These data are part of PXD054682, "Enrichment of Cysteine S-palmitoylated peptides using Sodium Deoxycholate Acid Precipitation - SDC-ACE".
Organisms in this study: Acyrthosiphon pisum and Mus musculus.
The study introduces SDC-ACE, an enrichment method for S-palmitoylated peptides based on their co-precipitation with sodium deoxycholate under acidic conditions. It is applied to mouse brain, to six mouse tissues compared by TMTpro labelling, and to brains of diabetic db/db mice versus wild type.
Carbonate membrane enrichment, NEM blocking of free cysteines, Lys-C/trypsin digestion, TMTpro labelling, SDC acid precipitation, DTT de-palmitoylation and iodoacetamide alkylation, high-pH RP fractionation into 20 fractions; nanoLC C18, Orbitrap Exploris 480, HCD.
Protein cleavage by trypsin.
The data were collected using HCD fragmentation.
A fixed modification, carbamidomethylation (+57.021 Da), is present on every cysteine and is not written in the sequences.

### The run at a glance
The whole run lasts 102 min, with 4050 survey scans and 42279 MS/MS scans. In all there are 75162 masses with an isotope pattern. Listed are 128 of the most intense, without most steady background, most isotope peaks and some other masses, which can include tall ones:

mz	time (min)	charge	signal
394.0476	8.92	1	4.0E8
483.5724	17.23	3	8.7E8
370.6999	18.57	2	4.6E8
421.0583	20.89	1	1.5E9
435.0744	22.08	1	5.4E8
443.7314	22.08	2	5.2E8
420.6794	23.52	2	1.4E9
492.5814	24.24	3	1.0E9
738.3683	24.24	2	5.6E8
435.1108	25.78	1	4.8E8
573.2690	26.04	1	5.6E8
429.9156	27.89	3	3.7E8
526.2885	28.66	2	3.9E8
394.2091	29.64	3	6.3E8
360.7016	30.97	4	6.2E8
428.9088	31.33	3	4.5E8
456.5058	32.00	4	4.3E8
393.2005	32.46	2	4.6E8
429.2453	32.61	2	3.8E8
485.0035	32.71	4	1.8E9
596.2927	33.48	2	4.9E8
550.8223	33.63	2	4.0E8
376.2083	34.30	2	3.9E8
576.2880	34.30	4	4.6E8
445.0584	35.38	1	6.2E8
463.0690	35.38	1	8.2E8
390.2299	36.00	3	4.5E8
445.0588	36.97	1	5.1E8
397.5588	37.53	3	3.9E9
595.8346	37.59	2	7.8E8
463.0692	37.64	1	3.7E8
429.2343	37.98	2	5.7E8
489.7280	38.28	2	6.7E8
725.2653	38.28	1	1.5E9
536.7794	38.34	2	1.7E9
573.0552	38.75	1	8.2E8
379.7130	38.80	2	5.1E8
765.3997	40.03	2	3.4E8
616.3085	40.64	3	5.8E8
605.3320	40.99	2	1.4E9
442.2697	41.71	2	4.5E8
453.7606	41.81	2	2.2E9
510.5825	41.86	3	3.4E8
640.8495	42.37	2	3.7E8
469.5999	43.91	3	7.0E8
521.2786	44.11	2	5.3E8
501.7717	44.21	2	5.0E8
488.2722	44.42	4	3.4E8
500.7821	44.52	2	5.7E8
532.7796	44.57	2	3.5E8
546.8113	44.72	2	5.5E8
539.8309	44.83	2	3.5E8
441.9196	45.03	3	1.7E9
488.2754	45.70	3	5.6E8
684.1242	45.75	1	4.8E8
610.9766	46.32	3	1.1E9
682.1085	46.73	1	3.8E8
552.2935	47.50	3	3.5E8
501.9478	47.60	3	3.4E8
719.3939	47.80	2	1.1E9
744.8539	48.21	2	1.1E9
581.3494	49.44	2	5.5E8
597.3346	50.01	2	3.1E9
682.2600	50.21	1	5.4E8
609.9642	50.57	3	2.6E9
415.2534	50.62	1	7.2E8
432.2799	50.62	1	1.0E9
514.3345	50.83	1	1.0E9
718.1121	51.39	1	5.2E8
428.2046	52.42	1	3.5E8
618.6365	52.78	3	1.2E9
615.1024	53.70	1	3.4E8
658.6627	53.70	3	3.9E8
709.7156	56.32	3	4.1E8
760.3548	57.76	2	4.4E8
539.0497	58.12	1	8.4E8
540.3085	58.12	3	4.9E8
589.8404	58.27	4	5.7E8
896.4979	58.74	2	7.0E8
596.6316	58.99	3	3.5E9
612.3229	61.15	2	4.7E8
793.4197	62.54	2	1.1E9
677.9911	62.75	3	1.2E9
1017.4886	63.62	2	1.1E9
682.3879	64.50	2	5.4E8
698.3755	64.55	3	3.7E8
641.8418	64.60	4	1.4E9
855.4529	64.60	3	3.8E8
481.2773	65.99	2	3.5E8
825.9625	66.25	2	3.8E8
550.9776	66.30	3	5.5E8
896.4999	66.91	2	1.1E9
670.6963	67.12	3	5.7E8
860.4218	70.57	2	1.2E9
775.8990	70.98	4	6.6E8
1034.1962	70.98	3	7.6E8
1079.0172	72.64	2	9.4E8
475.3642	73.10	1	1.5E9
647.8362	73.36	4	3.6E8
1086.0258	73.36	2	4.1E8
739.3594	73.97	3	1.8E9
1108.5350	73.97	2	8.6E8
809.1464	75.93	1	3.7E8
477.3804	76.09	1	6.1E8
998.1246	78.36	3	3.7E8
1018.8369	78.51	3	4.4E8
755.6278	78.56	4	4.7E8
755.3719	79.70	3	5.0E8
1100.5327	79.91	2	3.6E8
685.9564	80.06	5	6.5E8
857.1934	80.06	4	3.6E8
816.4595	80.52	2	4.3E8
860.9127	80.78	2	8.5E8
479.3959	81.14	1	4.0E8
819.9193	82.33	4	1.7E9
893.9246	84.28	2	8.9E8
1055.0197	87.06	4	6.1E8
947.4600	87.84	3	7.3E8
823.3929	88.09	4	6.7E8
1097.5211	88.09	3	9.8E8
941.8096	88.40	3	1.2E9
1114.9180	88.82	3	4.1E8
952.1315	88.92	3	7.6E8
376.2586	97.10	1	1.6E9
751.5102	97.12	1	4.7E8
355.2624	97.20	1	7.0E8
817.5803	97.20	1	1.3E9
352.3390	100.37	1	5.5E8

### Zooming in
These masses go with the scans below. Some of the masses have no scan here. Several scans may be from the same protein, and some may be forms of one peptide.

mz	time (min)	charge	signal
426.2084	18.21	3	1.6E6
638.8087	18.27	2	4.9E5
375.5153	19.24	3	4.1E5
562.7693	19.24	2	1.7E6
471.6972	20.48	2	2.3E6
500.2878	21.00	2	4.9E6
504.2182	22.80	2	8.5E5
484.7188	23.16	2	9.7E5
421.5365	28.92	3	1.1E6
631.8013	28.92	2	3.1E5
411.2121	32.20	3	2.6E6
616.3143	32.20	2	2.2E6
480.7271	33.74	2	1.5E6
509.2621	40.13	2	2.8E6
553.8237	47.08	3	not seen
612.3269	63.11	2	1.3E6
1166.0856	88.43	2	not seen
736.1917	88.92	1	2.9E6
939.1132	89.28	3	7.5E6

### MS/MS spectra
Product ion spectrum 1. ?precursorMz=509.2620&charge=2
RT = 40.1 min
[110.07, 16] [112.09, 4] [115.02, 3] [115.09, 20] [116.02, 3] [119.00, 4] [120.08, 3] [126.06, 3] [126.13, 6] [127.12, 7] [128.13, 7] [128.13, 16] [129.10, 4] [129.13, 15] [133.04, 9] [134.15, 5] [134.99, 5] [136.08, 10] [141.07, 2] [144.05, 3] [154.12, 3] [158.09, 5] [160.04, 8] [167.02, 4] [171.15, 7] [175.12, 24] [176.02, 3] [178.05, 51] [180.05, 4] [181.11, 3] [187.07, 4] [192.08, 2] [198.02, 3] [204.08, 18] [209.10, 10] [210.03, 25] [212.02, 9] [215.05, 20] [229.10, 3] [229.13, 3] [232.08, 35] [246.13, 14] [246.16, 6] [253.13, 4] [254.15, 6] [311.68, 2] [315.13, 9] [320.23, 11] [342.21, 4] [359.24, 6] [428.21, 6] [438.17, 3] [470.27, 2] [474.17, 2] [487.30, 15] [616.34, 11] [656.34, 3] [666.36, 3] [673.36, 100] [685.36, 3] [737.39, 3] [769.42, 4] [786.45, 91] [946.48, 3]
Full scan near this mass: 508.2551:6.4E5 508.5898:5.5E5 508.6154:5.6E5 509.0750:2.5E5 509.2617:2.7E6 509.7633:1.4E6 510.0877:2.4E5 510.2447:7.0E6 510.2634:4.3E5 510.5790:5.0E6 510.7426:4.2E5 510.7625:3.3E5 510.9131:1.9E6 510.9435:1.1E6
Best hit: ACLGEQLAR (prob. 99%)
Peak labels: 175.12 [y1], 246.16 [y2], 359.24 [y3], 487.30 [y4], 616.34 [y5], 673.36 [y6], 786.45 [y7], 946.48 [y8], 232.08 [b2], 158.09 [y1-NH3], 229.13 [y2-NH3], 342.21 [y3-NH3], 470.27 [y4-NH3], 656.34 [y6-NH3], 769.42 [y7-NH3], 204.08 [a2], 187.07 [internal GE], 315.13 [internal GEQ], 428.21 [internal LGEQ], 112.09 [R-NH3 immonium], 133.04 [C(cam) immonium]

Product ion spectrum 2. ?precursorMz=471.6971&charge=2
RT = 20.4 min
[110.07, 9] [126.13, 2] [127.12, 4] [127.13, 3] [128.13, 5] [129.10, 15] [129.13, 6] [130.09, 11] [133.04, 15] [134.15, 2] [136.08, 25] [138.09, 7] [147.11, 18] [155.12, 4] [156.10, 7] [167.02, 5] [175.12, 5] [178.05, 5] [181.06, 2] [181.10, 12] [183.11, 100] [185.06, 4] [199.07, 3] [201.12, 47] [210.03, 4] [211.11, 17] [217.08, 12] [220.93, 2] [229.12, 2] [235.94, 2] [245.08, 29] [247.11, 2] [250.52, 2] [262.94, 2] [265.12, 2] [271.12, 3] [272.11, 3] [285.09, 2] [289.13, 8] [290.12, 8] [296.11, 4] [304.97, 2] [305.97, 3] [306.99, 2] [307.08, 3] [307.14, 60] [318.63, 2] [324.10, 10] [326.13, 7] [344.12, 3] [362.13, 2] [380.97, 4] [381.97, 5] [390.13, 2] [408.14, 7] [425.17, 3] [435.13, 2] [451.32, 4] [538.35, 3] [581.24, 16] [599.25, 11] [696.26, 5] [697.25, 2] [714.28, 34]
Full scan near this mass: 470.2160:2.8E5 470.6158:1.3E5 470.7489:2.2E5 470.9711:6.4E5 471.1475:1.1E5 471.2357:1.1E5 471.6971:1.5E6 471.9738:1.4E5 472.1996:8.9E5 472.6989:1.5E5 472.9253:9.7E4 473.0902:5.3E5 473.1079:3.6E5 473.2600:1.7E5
Best hit: EVDEYCK (prob. 70%) / other (prob. 30%)
Peak labels: 147.11 [y1], 307.14 [y2], 599.25 [y4], 714.28 [y5], 229.12 [b2], 129.10 [y1-H2O], 130.09 [y1-NH3], 289.13 [y2-H2O], 290.12 [y2-NH3], 581.24 [y4-H2O], 696.26 [y5-H2O], 697.25 [y5-NH3], 211.11 [b2-H2O], 326.13 [b3-H2O], 201.12 [a2], 217.08 [internal DE-CO], 245.08 [internal DE], 296.11 [internal YC-CO], 324.10 [internal YC], 390.13 [internal DEY-H2O], 408.14 [internal DEY], 133.04 [C(cam) immonium], 136.08 [Y immonium]

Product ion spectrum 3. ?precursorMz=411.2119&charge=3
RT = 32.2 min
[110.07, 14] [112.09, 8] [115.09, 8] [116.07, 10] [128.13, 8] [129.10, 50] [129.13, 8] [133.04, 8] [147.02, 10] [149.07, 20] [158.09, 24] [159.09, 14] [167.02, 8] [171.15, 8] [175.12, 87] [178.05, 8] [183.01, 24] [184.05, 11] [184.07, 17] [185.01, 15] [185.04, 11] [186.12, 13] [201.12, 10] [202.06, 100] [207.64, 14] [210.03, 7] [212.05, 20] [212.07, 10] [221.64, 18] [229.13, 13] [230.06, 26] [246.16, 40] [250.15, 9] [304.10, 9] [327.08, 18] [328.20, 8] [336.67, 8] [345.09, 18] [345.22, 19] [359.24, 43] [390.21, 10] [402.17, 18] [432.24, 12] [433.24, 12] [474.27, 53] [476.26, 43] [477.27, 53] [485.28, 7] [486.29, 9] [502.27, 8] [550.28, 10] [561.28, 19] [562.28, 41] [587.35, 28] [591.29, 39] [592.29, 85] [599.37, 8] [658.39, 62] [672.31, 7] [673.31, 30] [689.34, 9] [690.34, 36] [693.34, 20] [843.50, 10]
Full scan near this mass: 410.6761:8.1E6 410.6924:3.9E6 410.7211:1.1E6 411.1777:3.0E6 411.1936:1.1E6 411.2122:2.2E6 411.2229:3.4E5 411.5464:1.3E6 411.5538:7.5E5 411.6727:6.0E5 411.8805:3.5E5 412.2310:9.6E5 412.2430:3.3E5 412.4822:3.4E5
Best hit: NNCGKALDIAR (prob. 99%)
Peak labels: 175.12 [y1], 246.16 [y2], 359.24 [y3], 474.27 [y4], 587.35 [y5], 658.39 [y6], 843.50 [y8], 502.27 [y9(2+)], 158.09 [y1-NH3], 229.13 [y2-NH3], 550.28 [y10-H2O(2+)], 212.07 [b2-NH3], 112.09 [R-NH3 immonium], 133.04 [C(cam) immonium]

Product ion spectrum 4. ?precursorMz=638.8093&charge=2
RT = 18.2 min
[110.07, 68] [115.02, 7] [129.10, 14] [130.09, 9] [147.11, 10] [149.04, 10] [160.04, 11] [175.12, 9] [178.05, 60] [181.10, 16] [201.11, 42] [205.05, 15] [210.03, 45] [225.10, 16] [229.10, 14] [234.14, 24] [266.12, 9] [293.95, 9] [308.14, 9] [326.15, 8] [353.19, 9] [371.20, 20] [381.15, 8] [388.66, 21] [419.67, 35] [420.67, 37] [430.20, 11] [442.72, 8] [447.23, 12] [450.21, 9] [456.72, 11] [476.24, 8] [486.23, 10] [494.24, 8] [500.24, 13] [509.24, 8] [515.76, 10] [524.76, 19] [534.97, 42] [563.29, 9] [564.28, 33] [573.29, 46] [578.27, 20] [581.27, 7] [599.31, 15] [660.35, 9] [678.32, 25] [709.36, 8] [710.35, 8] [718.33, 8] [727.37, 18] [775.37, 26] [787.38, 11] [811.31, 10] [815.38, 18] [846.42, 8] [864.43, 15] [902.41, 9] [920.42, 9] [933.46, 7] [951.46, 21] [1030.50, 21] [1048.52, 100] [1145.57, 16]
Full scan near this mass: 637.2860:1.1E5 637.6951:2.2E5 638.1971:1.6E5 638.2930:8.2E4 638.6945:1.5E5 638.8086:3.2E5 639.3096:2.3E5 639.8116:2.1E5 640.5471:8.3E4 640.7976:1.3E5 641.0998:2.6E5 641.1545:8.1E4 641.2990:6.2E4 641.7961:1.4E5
Best hit: MPPSHQLDHSK (prob. 99%)
Peak labels: 147.11 [y1], 234.14 [y2], 371.20 [y3], 486.23 [y4], 599.31 [y5], 727.37 [y6], 864.43 [y7], 951.46 [y8], 476.24 [y8(2+)], 1048.52 [y9], 524.76 [y9(2+)], 1145.57 [y10], 573.29 [y10(2+)], 229.10 [b2], 326.15 [b3], 129.10 [y1-H2O], 130.09 [y1-NH3], 353.19 [y3-H2O], 709.36 [y6-H2O], 710.35 [y6-NH3], 846.42 [y7-H2O], 933.46 [y8-H2O], 1030.50 [y9-H2O], 515.76 [y9-H2O(2+)], 564.28 [y10-H2O(2+)], 308.14 [b3-H2O], 201.11 [a2], 225.10 [internal SH], 266.12 [internal HQ], 450.21 [internal PSHQ], 494.24 [internal HQLD], 563.29 [internal PSHQL], 660.35 [internal PPSHQL], 678.32 [internal PSHQLD], 110.07 [H immonium]

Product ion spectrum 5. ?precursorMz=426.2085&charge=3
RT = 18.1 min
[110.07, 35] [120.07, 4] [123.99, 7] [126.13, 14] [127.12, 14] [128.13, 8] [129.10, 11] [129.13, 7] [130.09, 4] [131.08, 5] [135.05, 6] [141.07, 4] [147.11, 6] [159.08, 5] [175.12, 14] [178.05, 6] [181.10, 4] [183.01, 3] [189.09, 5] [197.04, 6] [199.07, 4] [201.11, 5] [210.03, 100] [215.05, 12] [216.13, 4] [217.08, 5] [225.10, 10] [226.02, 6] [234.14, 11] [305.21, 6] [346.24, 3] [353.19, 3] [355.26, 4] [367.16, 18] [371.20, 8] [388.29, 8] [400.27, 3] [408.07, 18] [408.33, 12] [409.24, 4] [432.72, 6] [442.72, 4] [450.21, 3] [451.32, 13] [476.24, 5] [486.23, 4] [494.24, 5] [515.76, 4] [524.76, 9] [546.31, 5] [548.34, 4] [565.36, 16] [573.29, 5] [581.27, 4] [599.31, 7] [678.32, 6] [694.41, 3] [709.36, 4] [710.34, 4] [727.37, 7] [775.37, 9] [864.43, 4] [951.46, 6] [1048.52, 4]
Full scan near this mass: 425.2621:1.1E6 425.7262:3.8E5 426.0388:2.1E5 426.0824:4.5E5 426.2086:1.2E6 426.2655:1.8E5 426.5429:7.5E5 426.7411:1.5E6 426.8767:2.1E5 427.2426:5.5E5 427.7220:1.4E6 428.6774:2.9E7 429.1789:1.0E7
Same neutral mass as scan 4, in a different charge state and at about the same time. The peaks in common include scan 4's y5, y6, y7, y8, y8(2+), y9, y9(2+) and y10(2+).
Best hit: MPPSHQLDHSK (prob. 99%)
Peak labels: 147.11 [y1], 234.14 [y2], 371.20 [y3], 486.23 [y4], 599.31 [y5], 727.37 [y6], 864.43 [y7], 432.72 [y7(2+)], 951.46 [y8], 476.24 [y8(2+)], 1048.52 [y9], 524.76 [y9(2+)], 573.29 [y10(2+)], 129.10 [y1-H2O], 130.09 [y1-NH3], 216.13 [y2-H2O], 353.19 [y3-H2O], 709.36 [y6-H2O], 710.34 [y6-NH3], 515.76 [y9-H2O(2+)], 201.11 [a2], 450.21 [internal PSHQ], 494.24 [internal HQLD], 678.32 [internal PSHQLD], 110.07 [H immonium]

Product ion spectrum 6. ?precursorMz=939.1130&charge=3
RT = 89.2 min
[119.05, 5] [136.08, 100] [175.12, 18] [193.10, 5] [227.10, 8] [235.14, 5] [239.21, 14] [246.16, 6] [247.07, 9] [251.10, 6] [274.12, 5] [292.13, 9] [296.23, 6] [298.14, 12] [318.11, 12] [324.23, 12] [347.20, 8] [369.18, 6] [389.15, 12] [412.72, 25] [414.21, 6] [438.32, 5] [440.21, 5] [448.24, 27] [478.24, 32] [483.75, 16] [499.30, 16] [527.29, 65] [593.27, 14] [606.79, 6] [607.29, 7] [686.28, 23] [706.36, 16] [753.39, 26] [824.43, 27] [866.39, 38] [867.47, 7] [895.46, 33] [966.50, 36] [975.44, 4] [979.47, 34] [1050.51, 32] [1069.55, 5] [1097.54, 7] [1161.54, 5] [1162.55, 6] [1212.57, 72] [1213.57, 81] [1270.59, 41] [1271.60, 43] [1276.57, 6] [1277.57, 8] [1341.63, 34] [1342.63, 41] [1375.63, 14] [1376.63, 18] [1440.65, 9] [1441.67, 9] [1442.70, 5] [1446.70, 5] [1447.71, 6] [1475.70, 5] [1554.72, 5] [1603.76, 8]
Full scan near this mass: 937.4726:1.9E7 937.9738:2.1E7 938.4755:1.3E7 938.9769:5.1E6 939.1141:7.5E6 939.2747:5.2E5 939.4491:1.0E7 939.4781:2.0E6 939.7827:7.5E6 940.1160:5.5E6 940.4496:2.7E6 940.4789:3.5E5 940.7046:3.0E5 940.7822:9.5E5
Best hit: RGEAIPEAAAMDYVAGYALCLDMTAR (prob. 99%)
Peak labels: 175.12 [y1], 246.16 [y2], 347.20 [y3], 478.24 [y4], 593.27 [y5], 706.36 [y6], 866.39 [y7], 979.47 [y8], 1050.51 [y9], 1213.57 [y10], 607.29 [y10(2+)], 1270.59 [y11], 1341.63 [y12], 1603.76 [y14], 414.21 [b4], 527.29 [b5], 753.39 [b7], 824.43 [b8], 412.72 [b8(2+)], 895.46 [b9], 448.24 [b9(2+)], 966.50 [b10], 483.75 [b10(2+)], 1097.54 [b11], 1212.57 [b12], 606.79 [b12(2+)], 1375.63 [b13], 499.30 [a5], 867.47 [a9], 1069.55 [a11], 227.10 [internal PE], 247.07 [internal MD], 274.12 [internal LC], 292.13 [internal AGY], 298.14 [internal PEA], 318.11 [internal AMD], 369.18 [internal PEAA], 389.15 [internal CLD], 440.21 [internal PEAAA], 136.08 [Y immonium], 1271.60 [y11+i], 1342.63 [y12+i], 1376.63 [b13+i]

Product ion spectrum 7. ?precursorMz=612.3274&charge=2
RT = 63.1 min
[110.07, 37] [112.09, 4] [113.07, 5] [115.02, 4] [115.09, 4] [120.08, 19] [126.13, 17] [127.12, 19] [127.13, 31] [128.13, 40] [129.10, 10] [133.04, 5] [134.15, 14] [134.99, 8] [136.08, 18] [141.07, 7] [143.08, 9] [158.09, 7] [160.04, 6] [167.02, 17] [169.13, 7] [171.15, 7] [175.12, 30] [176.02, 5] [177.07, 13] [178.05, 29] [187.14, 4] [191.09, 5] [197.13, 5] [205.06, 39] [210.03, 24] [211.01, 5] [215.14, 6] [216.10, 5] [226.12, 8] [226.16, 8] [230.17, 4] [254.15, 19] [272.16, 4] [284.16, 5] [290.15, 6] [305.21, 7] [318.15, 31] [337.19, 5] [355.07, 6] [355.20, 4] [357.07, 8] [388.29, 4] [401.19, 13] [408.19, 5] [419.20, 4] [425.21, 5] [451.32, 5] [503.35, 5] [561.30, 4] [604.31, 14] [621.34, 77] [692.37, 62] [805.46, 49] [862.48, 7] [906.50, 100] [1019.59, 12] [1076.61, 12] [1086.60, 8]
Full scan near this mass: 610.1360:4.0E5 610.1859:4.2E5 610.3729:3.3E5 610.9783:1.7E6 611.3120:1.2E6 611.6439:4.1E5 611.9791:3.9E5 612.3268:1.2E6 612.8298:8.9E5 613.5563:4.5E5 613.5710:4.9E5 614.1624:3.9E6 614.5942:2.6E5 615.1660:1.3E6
Best hit: M(ox)GLTLAPVSYR (prob. 99%)
Peak labels: 175.12 [y1], 425.21 [y3], 621.34 [y5], 692.37 [y6], 805.46 [y7], 906.50 [y8], 1019.59 [y9], 1076.61 [y10], 205.06 [b2], 318.15 [b3], 419.20 [b4], 158.09 [y1-NH3], 408.19 [y3-NH3], 604.31 [y5-NH3], 141.07 [b2-CH4SO], 254.15 [b3-CH4SO], 355.20 [b4-CH4SO], 401.19 [b4-H2O], 177.07 [a2], 290.15 [a3], 169.13 [internal PV-CO], 187.14 [internal LT-CO], 197.13 [internal PV], 215.14 [internal LT], 272.16 [internal GLT], 284.16 [internal PVS], 112.09 [R-NH3 immonium], 136.08 [Y immonium]

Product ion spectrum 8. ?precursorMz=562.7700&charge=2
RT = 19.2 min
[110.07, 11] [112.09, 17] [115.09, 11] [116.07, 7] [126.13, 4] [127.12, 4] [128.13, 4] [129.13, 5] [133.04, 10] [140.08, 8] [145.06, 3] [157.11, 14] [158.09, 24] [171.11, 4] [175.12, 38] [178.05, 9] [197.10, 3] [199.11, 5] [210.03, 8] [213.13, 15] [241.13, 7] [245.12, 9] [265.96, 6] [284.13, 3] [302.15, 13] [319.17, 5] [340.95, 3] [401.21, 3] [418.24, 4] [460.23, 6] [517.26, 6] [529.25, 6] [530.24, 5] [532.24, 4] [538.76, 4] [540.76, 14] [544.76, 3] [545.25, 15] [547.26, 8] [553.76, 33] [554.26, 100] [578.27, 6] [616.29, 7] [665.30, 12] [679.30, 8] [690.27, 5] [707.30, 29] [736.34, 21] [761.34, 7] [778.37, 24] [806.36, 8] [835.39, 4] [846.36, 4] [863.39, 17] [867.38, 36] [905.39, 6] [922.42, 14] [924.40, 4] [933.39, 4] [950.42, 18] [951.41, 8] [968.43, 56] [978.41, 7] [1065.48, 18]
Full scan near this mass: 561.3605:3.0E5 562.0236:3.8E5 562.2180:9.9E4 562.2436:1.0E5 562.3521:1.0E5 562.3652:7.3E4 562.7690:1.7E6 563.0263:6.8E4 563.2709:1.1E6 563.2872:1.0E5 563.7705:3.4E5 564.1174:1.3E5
Best hit: RTMASCVGSR (prob. 99%)
Peak labels: 175.12 [y1], 319.17 [y3], 418.24 [y4], 578.27 [y5], 665.30 [y6], 736.34 [y7], 867.38 [y8], 968.43 [y9], 460.23 [b4], 547.26 [b5], 707.30 [b6], 806.36 [b7], 863.39 [b8], 950.42 [b9], 157.11 [y1-H2O], 158.09 [y1-NH3], 245.12 [y2-NH3], 302.15 [y3-NH3], 401.21 [y4-NH3], 951.41 [y9-NH3], 241.13 [b2-NH3], 529.25 [b5-H2O], 530.24 [b5-NH3], 690.27 [b6-NH3], 846.36 [b8-NH3], 933.39 [b9-NH3], 679.30 [a6], 778.37 [a7], 835.39 [a8], 922.42 [a9], 553.76 [parent-H2O(2+)], 554.26 [parent-NH3(2+)], 145.06 [internal GS], 112.09 [R-NH3 immonium], 133.04 [C(cam) immonium]

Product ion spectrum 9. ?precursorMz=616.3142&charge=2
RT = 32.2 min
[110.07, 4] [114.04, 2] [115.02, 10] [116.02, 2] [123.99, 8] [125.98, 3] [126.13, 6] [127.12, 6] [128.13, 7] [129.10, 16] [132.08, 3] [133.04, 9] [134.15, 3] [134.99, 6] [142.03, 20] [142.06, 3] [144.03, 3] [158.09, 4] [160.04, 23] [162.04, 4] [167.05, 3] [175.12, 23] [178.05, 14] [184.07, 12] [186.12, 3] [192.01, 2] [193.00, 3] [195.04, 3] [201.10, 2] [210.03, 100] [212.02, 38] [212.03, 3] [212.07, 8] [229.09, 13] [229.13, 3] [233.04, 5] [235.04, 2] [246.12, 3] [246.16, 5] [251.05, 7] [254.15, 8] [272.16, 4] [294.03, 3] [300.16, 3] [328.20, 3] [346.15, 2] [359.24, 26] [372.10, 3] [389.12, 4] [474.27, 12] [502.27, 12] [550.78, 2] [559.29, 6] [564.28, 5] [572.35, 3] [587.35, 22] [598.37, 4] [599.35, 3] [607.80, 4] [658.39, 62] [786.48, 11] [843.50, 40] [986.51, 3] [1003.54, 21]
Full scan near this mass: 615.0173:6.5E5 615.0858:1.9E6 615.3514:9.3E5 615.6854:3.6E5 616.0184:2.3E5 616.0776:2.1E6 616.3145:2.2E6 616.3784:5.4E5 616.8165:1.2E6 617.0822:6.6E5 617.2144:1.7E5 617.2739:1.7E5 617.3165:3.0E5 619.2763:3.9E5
Same neutral mass as scan 3, in a different charge state and at about the same time. Shared peaks include that scan's y1, y2, y3, y4, y5, y6, y8 and y9(2+).
Best hit: NNCGKALDIAR (prob. 99%)
Peak labels: 175.12 [y1], 246.16 [y2], 359.24 [y3], 474.27 [y4], 587.35 [y5], 658.39 [y6], 786.48 [y7], 843.50 [y8], 1003.54 [y9], 502.27 [y9(2+)], 559.29 [y10(2+)], 229.09 [b2], 389.12 [b3], 158.09 [y1-NH3], 229.13 [y2-NH3], 986.51 [y9-NH3], 550.78 [y10-NH3(2+)], 212.07 [b2-NH3], 372.10 [b3-NH3], 201.10 [a2], 607.80 [parent-NH3(2+)], 186.12 [internal GK], 300.16 [internal ALD], 346.15 [internal CGK], 133.04 [C(cam) immonium]

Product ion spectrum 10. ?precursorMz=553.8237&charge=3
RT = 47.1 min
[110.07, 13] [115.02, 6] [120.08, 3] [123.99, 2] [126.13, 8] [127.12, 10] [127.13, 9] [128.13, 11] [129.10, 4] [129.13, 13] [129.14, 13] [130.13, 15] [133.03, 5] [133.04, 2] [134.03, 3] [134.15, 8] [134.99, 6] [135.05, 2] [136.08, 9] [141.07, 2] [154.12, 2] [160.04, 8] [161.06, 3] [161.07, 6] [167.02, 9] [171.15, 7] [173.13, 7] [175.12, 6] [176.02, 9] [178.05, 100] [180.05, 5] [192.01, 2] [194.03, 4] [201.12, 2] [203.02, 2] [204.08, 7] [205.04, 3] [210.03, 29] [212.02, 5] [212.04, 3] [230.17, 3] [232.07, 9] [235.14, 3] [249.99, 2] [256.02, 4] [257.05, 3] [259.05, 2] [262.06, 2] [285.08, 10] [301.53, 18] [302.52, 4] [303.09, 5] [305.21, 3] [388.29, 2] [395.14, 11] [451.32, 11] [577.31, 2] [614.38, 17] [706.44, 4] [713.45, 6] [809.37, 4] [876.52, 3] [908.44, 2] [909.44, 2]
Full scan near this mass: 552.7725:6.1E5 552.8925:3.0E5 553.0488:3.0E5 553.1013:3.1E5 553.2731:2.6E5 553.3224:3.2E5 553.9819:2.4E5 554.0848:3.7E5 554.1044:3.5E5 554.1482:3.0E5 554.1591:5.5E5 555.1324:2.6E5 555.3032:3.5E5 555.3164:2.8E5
Best hit: no confident match

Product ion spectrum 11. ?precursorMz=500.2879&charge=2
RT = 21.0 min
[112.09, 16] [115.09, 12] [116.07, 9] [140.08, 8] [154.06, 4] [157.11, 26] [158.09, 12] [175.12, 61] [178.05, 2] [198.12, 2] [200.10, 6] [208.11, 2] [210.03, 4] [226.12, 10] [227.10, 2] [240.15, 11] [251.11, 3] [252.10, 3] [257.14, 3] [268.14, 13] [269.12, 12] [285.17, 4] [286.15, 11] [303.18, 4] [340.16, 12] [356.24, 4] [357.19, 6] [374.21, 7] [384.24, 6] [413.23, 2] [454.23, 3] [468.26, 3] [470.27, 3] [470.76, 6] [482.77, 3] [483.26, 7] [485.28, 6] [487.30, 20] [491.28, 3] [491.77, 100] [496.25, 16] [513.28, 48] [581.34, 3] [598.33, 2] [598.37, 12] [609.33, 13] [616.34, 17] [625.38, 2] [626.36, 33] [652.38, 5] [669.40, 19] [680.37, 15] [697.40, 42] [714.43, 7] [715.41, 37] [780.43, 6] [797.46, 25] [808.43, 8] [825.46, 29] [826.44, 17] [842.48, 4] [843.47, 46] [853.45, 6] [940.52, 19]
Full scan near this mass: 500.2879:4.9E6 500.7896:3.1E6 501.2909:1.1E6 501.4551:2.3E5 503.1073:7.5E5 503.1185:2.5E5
Best hit: RQVEIAQR (prob. 99%)
Peak labels: 175.12 [y1], 303.18 [y2], 374.21 [y3], 487.30 [y4], 616.34 [y5], 715.41 [y6], 843.47 [y7], 285.17 [b2], 384.24 [b3], 513.28 [b4], 257.14 [b4(2+)], 626.36 [b5], 697.40 [b6], 825.46 [b7], 413.23 [b7(2+)], 157.11 [y1-H2O], 158.09 [y1-NH3], 286.15 [y2-NH3], 357.19 [y3-NH3], 470.27 [y4-NH3], 598.33 [y5-H2O], 826.44 [y7-NH3], 268.14 [b2-NH3], 496.25 [b4-NH3], 609.33 [b5-NH3], 680.37 [b6-NH3], 808.43 [b7-NH3], 356.24 [a3], 485.28 [a4], 598.37 [a5], 669.40 [a6], 797.46 [a7], 491.28 [parent-H2O(2+)], 491.77 [parent-NH3(2+)], 200.10 [internal AQ], 112.09 [R-NH3 immonium]

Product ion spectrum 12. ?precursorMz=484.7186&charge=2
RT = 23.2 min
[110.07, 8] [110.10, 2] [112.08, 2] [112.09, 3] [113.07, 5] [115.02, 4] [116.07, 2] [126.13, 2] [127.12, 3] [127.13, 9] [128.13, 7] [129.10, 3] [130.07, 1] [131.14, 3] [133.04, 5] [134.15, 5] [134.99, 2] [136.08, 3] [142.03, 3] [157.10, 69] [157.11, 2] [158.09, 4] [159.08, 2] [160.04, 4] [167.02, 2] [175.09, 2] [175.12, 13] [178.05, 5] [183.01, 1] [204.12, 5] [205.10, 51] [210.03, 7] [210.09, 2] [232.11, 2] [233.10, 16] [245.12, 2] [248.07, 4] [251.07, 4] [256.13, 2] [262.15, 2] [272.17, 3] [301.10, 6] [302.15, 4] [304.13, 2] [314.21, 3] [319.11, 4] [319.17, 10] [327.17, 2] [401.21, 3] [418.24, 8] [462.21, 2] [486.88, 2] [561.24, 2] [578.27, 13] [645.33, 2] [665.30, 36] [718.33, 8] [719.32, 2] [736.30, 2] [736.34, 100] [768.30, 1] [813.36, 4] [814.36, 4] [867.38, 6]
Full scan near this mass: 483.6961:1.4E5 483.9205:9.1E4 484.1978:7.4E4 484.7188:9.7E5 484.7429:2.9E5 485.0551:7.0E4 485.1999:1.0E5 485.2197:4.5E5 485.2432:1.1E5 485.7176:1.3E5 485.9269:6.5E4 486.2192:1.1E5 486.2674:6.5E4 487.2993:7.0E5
Against scan 8, this peptide measures about 156.10 Da lighter. Shared peaks include that scan's y1, y3, y4, y5, y6, y7 and y8. Shifted by that mass: that scan's b4 to 304.13 (b3 here).
Best hit: TMASCVGSR (prob. 99%)
Peak labels: 175.12 [y1], 262.15 [y2], 319.17 [y3], 418.24 [y4], 578.27 [y5], 665.30 [y6], 736.34 [y7], 867.38 [y8], 233.10 [b2], 304.13 [b3], 157.11 [y1-H2O], 158.09 [y1-NH3], 245.12 [y2-NH3], 302.15 [y3-NH3], 401.21 [y4-NH3], 561.24 [y5-NH3], 718.33 [y7-H2O], 205.10 [a2], 129.10 [internal VG-CO], 157.10 [internal VG], 159.08 [internal AS], 248.07 [internal SC], 301.10 [internal ASC-H2O], 319.11 [internal ASC], 112.09 [R-NH3 immonium], 133.04 [C(cam) immonium]

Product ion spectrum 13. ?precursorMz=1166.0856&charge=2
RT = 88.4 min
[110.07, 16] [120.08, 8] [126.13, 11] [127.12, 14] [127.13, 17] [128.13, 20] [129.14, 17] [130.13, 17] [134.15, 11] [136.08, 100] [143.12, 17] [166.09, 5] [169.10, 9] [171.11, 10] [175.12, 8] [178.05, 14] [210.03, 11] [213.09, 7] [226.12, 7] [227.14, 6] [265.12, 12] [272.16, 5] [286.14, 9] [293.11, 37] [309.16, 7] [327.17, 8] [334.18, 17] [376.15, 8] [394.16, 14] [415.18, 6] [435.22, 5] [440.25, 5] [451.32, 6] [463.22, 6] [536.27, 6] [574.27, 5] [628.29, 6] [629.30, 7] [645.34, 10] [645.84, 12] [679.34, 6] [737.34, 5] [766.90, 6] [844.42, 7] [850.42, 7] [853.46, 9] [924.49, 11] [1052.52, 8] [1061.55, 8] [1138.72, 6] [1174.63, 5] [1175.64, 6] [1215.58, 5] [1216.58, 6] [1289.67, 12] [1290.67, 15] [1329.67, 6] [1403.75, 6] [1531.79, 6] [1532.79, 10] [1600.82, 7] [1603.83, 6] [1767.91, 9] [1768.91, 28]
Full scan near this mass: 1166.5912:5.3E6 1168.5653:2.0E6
Best hit: GIYETPAGTILYHAHLDIEAF (prob. 85%) / other (prob. 15%)
Peak labels: 166.09 [y1], 844.42 [y7], 1052.52 [y9], 1215.58 [y10], 1767.91 [y16], 171.11 [b2], 334.18 [b3], 463.22 [b4], 143.12 [a2], 435.22 [a4], 226.12 [internal PAG], 272.16 [internal GTI], 327.17 [internal TPAG], 376.15 [internal YET-H2O], 394.16 [internal YET], 440.25 [internal PAGTI], 110.07 [H immonium], 120.08 [F immonium], 136.08 [Y immonium], 1216.58 [y10+i]

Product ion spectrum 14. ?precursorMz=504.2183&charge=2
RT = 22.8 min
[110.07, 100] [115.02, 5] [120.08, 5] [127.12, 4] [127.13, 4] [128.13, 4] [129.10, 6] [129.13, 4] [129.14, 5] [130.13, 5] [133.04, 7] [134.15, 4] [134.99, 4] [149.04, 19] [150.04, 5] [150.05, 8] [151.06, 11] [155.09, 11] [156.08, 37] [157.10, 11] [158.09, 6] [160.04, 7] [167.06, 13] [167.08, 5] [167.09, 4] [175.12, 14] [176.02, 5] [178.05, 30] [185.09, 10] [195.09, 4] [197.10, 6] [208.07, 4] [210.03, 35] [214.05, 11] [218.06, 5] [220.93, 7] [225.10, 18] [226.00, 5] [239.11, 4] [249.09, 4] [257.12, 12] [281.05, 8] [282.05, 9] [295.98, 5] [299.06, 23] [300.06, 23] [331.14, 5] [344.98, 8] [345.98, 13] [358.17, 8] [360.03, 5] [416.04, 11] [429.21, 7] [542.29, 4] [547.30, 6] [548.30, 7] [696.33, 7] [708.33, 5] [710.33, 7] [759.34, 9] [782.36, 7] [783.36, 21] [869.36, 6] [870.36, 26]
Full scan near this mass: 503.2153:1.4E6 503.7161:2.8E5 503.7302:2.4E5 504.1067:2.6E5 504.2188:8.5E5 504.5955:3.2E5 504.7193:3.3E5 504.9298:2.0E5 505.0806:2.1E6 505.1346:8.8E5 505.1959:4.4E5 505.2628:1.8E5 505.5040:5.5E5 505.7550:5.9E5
Best hit: TM(ox)GCLATTH (prob. 99%)
Peak labels: 156.08 [y1], 257.12 [y2], 358.17 [y3], 429.21 [y4], 542.29 [y5], 759.34 [y7], 249.09 [b2], 239.11 [y2-H2O], 185.09 [b2-CH4SO], 331.14 [internal GCL], 110.07 [H immonium], 133.04 [C(cam) immonium]

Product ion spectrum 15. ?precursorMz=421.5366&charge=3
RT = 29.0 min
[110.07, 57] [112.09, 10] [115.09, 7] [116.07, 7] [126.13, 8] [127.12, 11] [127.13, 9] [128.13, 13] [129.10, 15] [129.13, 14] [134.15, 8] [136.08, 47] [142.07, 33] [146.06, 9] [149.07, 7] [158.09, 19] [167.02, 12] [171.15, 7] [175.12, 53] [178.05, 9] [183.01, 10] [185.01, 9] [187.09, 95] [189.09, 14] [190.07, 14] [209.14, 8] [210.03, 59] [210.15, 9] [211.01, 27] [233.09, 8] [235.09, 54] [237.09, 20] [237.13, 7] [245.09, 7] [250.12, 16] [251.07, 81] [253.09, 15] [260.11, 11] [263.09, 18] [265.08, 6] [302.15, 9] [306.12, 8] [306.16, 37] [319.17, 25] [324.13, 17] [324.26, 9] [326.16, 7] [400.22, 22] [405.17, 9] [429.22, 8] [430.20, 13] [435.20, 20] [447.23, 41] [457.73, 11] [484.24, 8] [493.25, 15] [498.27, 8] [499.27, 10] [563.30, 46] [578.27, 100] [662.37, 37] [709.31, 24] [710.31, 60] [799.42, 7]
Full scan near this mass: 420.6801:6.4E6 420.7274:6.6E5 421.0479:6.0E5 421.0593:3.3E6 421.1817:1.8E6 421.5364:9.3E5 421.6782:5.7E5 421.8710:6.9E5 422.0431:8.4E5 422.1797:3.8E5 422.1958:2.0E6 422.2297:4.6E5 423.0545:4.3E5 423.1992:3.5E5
Best hit: NYADHVKEMR (prob. 99%)
Peak labels: 175.12 [y1], 306.16 [y2], 435.20 [y3], 563.30 [y4], 662.37 [y5], 799.42 [y6], 400.22 [y6(2+)], 457.73 [y7(2+)], 493.25 [y8(2+)], 158.09 [y1-NH3], 484.24 [y8-H2O(2+)], 260.11 [b2-H2O], 250.12 [a2], 324.13 [internal ADH], 110.07 [H immonium], 112.09 [R-NH3 immonium], 136.08 [Y immonium]

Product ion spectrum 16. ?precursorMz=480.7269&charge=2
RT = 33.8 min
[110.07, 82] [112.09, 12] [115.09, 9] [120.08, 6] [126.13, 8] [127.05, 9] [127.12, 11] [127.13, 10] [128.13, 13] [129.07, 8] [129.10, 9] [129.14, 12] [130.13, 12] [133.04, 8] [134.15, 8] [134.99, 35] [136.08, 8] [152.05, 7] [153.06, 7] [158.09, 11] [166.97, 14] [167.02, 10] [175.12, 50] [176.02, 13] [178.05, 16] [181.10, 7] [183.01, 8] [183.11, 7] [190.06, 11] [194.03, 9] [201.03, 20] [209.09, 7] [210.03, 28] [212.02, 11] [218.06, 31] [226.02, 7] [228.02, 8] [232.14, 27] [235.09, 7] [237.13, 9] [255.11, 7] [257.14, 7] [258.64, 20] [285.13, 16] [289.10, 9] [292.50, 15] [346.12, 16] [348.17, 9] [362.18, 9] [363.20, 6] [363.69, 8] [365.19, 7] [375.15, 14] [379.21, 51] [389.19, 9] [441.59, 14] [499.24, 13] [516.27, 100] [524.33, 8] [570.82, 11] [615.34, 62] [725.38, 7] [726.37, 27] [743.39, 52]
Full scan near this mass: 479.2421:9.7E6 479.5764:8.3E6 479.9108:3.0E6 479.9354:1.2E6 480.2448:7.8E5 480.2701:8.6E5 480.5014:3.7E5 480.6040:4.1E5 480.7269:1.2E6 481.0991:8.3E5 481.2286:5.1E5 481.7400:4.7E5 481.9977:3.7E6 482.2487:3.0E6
Best hit: GCQVHFGR (prob. 99%)
Peak labels: 175.12 [y1], 232.14 [y2], 379.21 [y3], 516.27 [y4], 258.64 [y4(2+)], 615.34 [y5], 743.39 [y6], 218.06 [b2], 346.12 [b3], 158.09 [y1-NH3], 362.18 [y3-NH3], 499.24 [y4-NH3], 726.37 [y6-NH3], 363.69 [y6-NH3(2+)], 190.06 [a2], 237.13 [internal VH], 257.14 [internal HF-CO], 285.13 [internal HF], 289.10 [internal CQ], 365.19 [internal QVH], 110.07 [H immonium], 112.09 [R-NH3 immonium], 120.08 [F immonium], 133.04 [C(cam) immonium]

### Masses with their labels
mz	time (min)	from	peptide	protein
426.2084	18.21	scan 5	MPPSHQLDHSK	Arhgap1
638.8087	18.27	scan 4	MPPSHQLDHSK	Arhgap1
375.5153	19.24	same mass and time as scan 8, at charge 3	RTMASCVGSR	Phosphatidylserine synthase (Q6A0E5)
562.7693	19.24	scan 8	RTMASCVGSR	Phosphatidylserine synthase (Q6A0E5)
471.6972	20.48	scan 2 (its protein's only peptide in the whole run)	EVDEYCK (uncertain)	Sord, if the peptide is right (rests on one peptide)
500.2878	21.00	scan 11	RQVEIAQR	Ass1
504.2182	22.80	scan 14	TM(ox)GCLATTH	Abat
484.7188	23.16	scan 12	TMASCVGSR	Phosphatidylserine synthase (Q6A0E5)
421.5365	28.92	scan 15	NYADHVKEMR	Fahd1
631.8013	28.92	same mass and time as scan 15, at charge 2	NYADHVKEMR	Fahd1
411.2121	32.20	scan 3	NNCGKALDIAR	Gcdh
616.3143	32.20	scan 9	NNCGKALDIAR	Gcdh
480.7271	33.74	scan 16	GCQVHFGR	Gys2
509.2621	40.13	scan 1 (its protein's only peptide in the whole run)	ACLGEQLAR	Cyp2j6 (rests on one peptide)
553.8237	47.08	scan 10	unassigned	-
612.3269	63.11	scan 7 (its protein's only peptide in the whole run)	M(ox)GLTLAPVSYR	Cyp2j11 (rests on one peptide)
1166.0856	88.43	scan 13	GIYETPAGTILYHAHLDIEAF	Ass1
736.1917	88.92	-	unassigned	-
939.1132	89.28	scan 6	RGEAIPEAAAMDYVAGYALCLDMTAR	Fahd1

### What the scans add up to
- Scans 6 and 15: 2 peptides of Oxaloacetate tautomerase FAHD1, mitochondrial (Fahd1, Q8R0F8). These scans cover residues 23-32 and 78-103 of its 221 residues.
- Scans 8 and 12: 2 peptides of Phosphatidylserine synthase (mKIAA0024, Q6A0E5). These scans cover residues 13-22 of its 487 residues.
- Scans 11 and 13: 2 peptides of Argininosuccinate synthase (Ass1, P16460). These scans cover residues 101-108 and 280-300 of its 412 residues.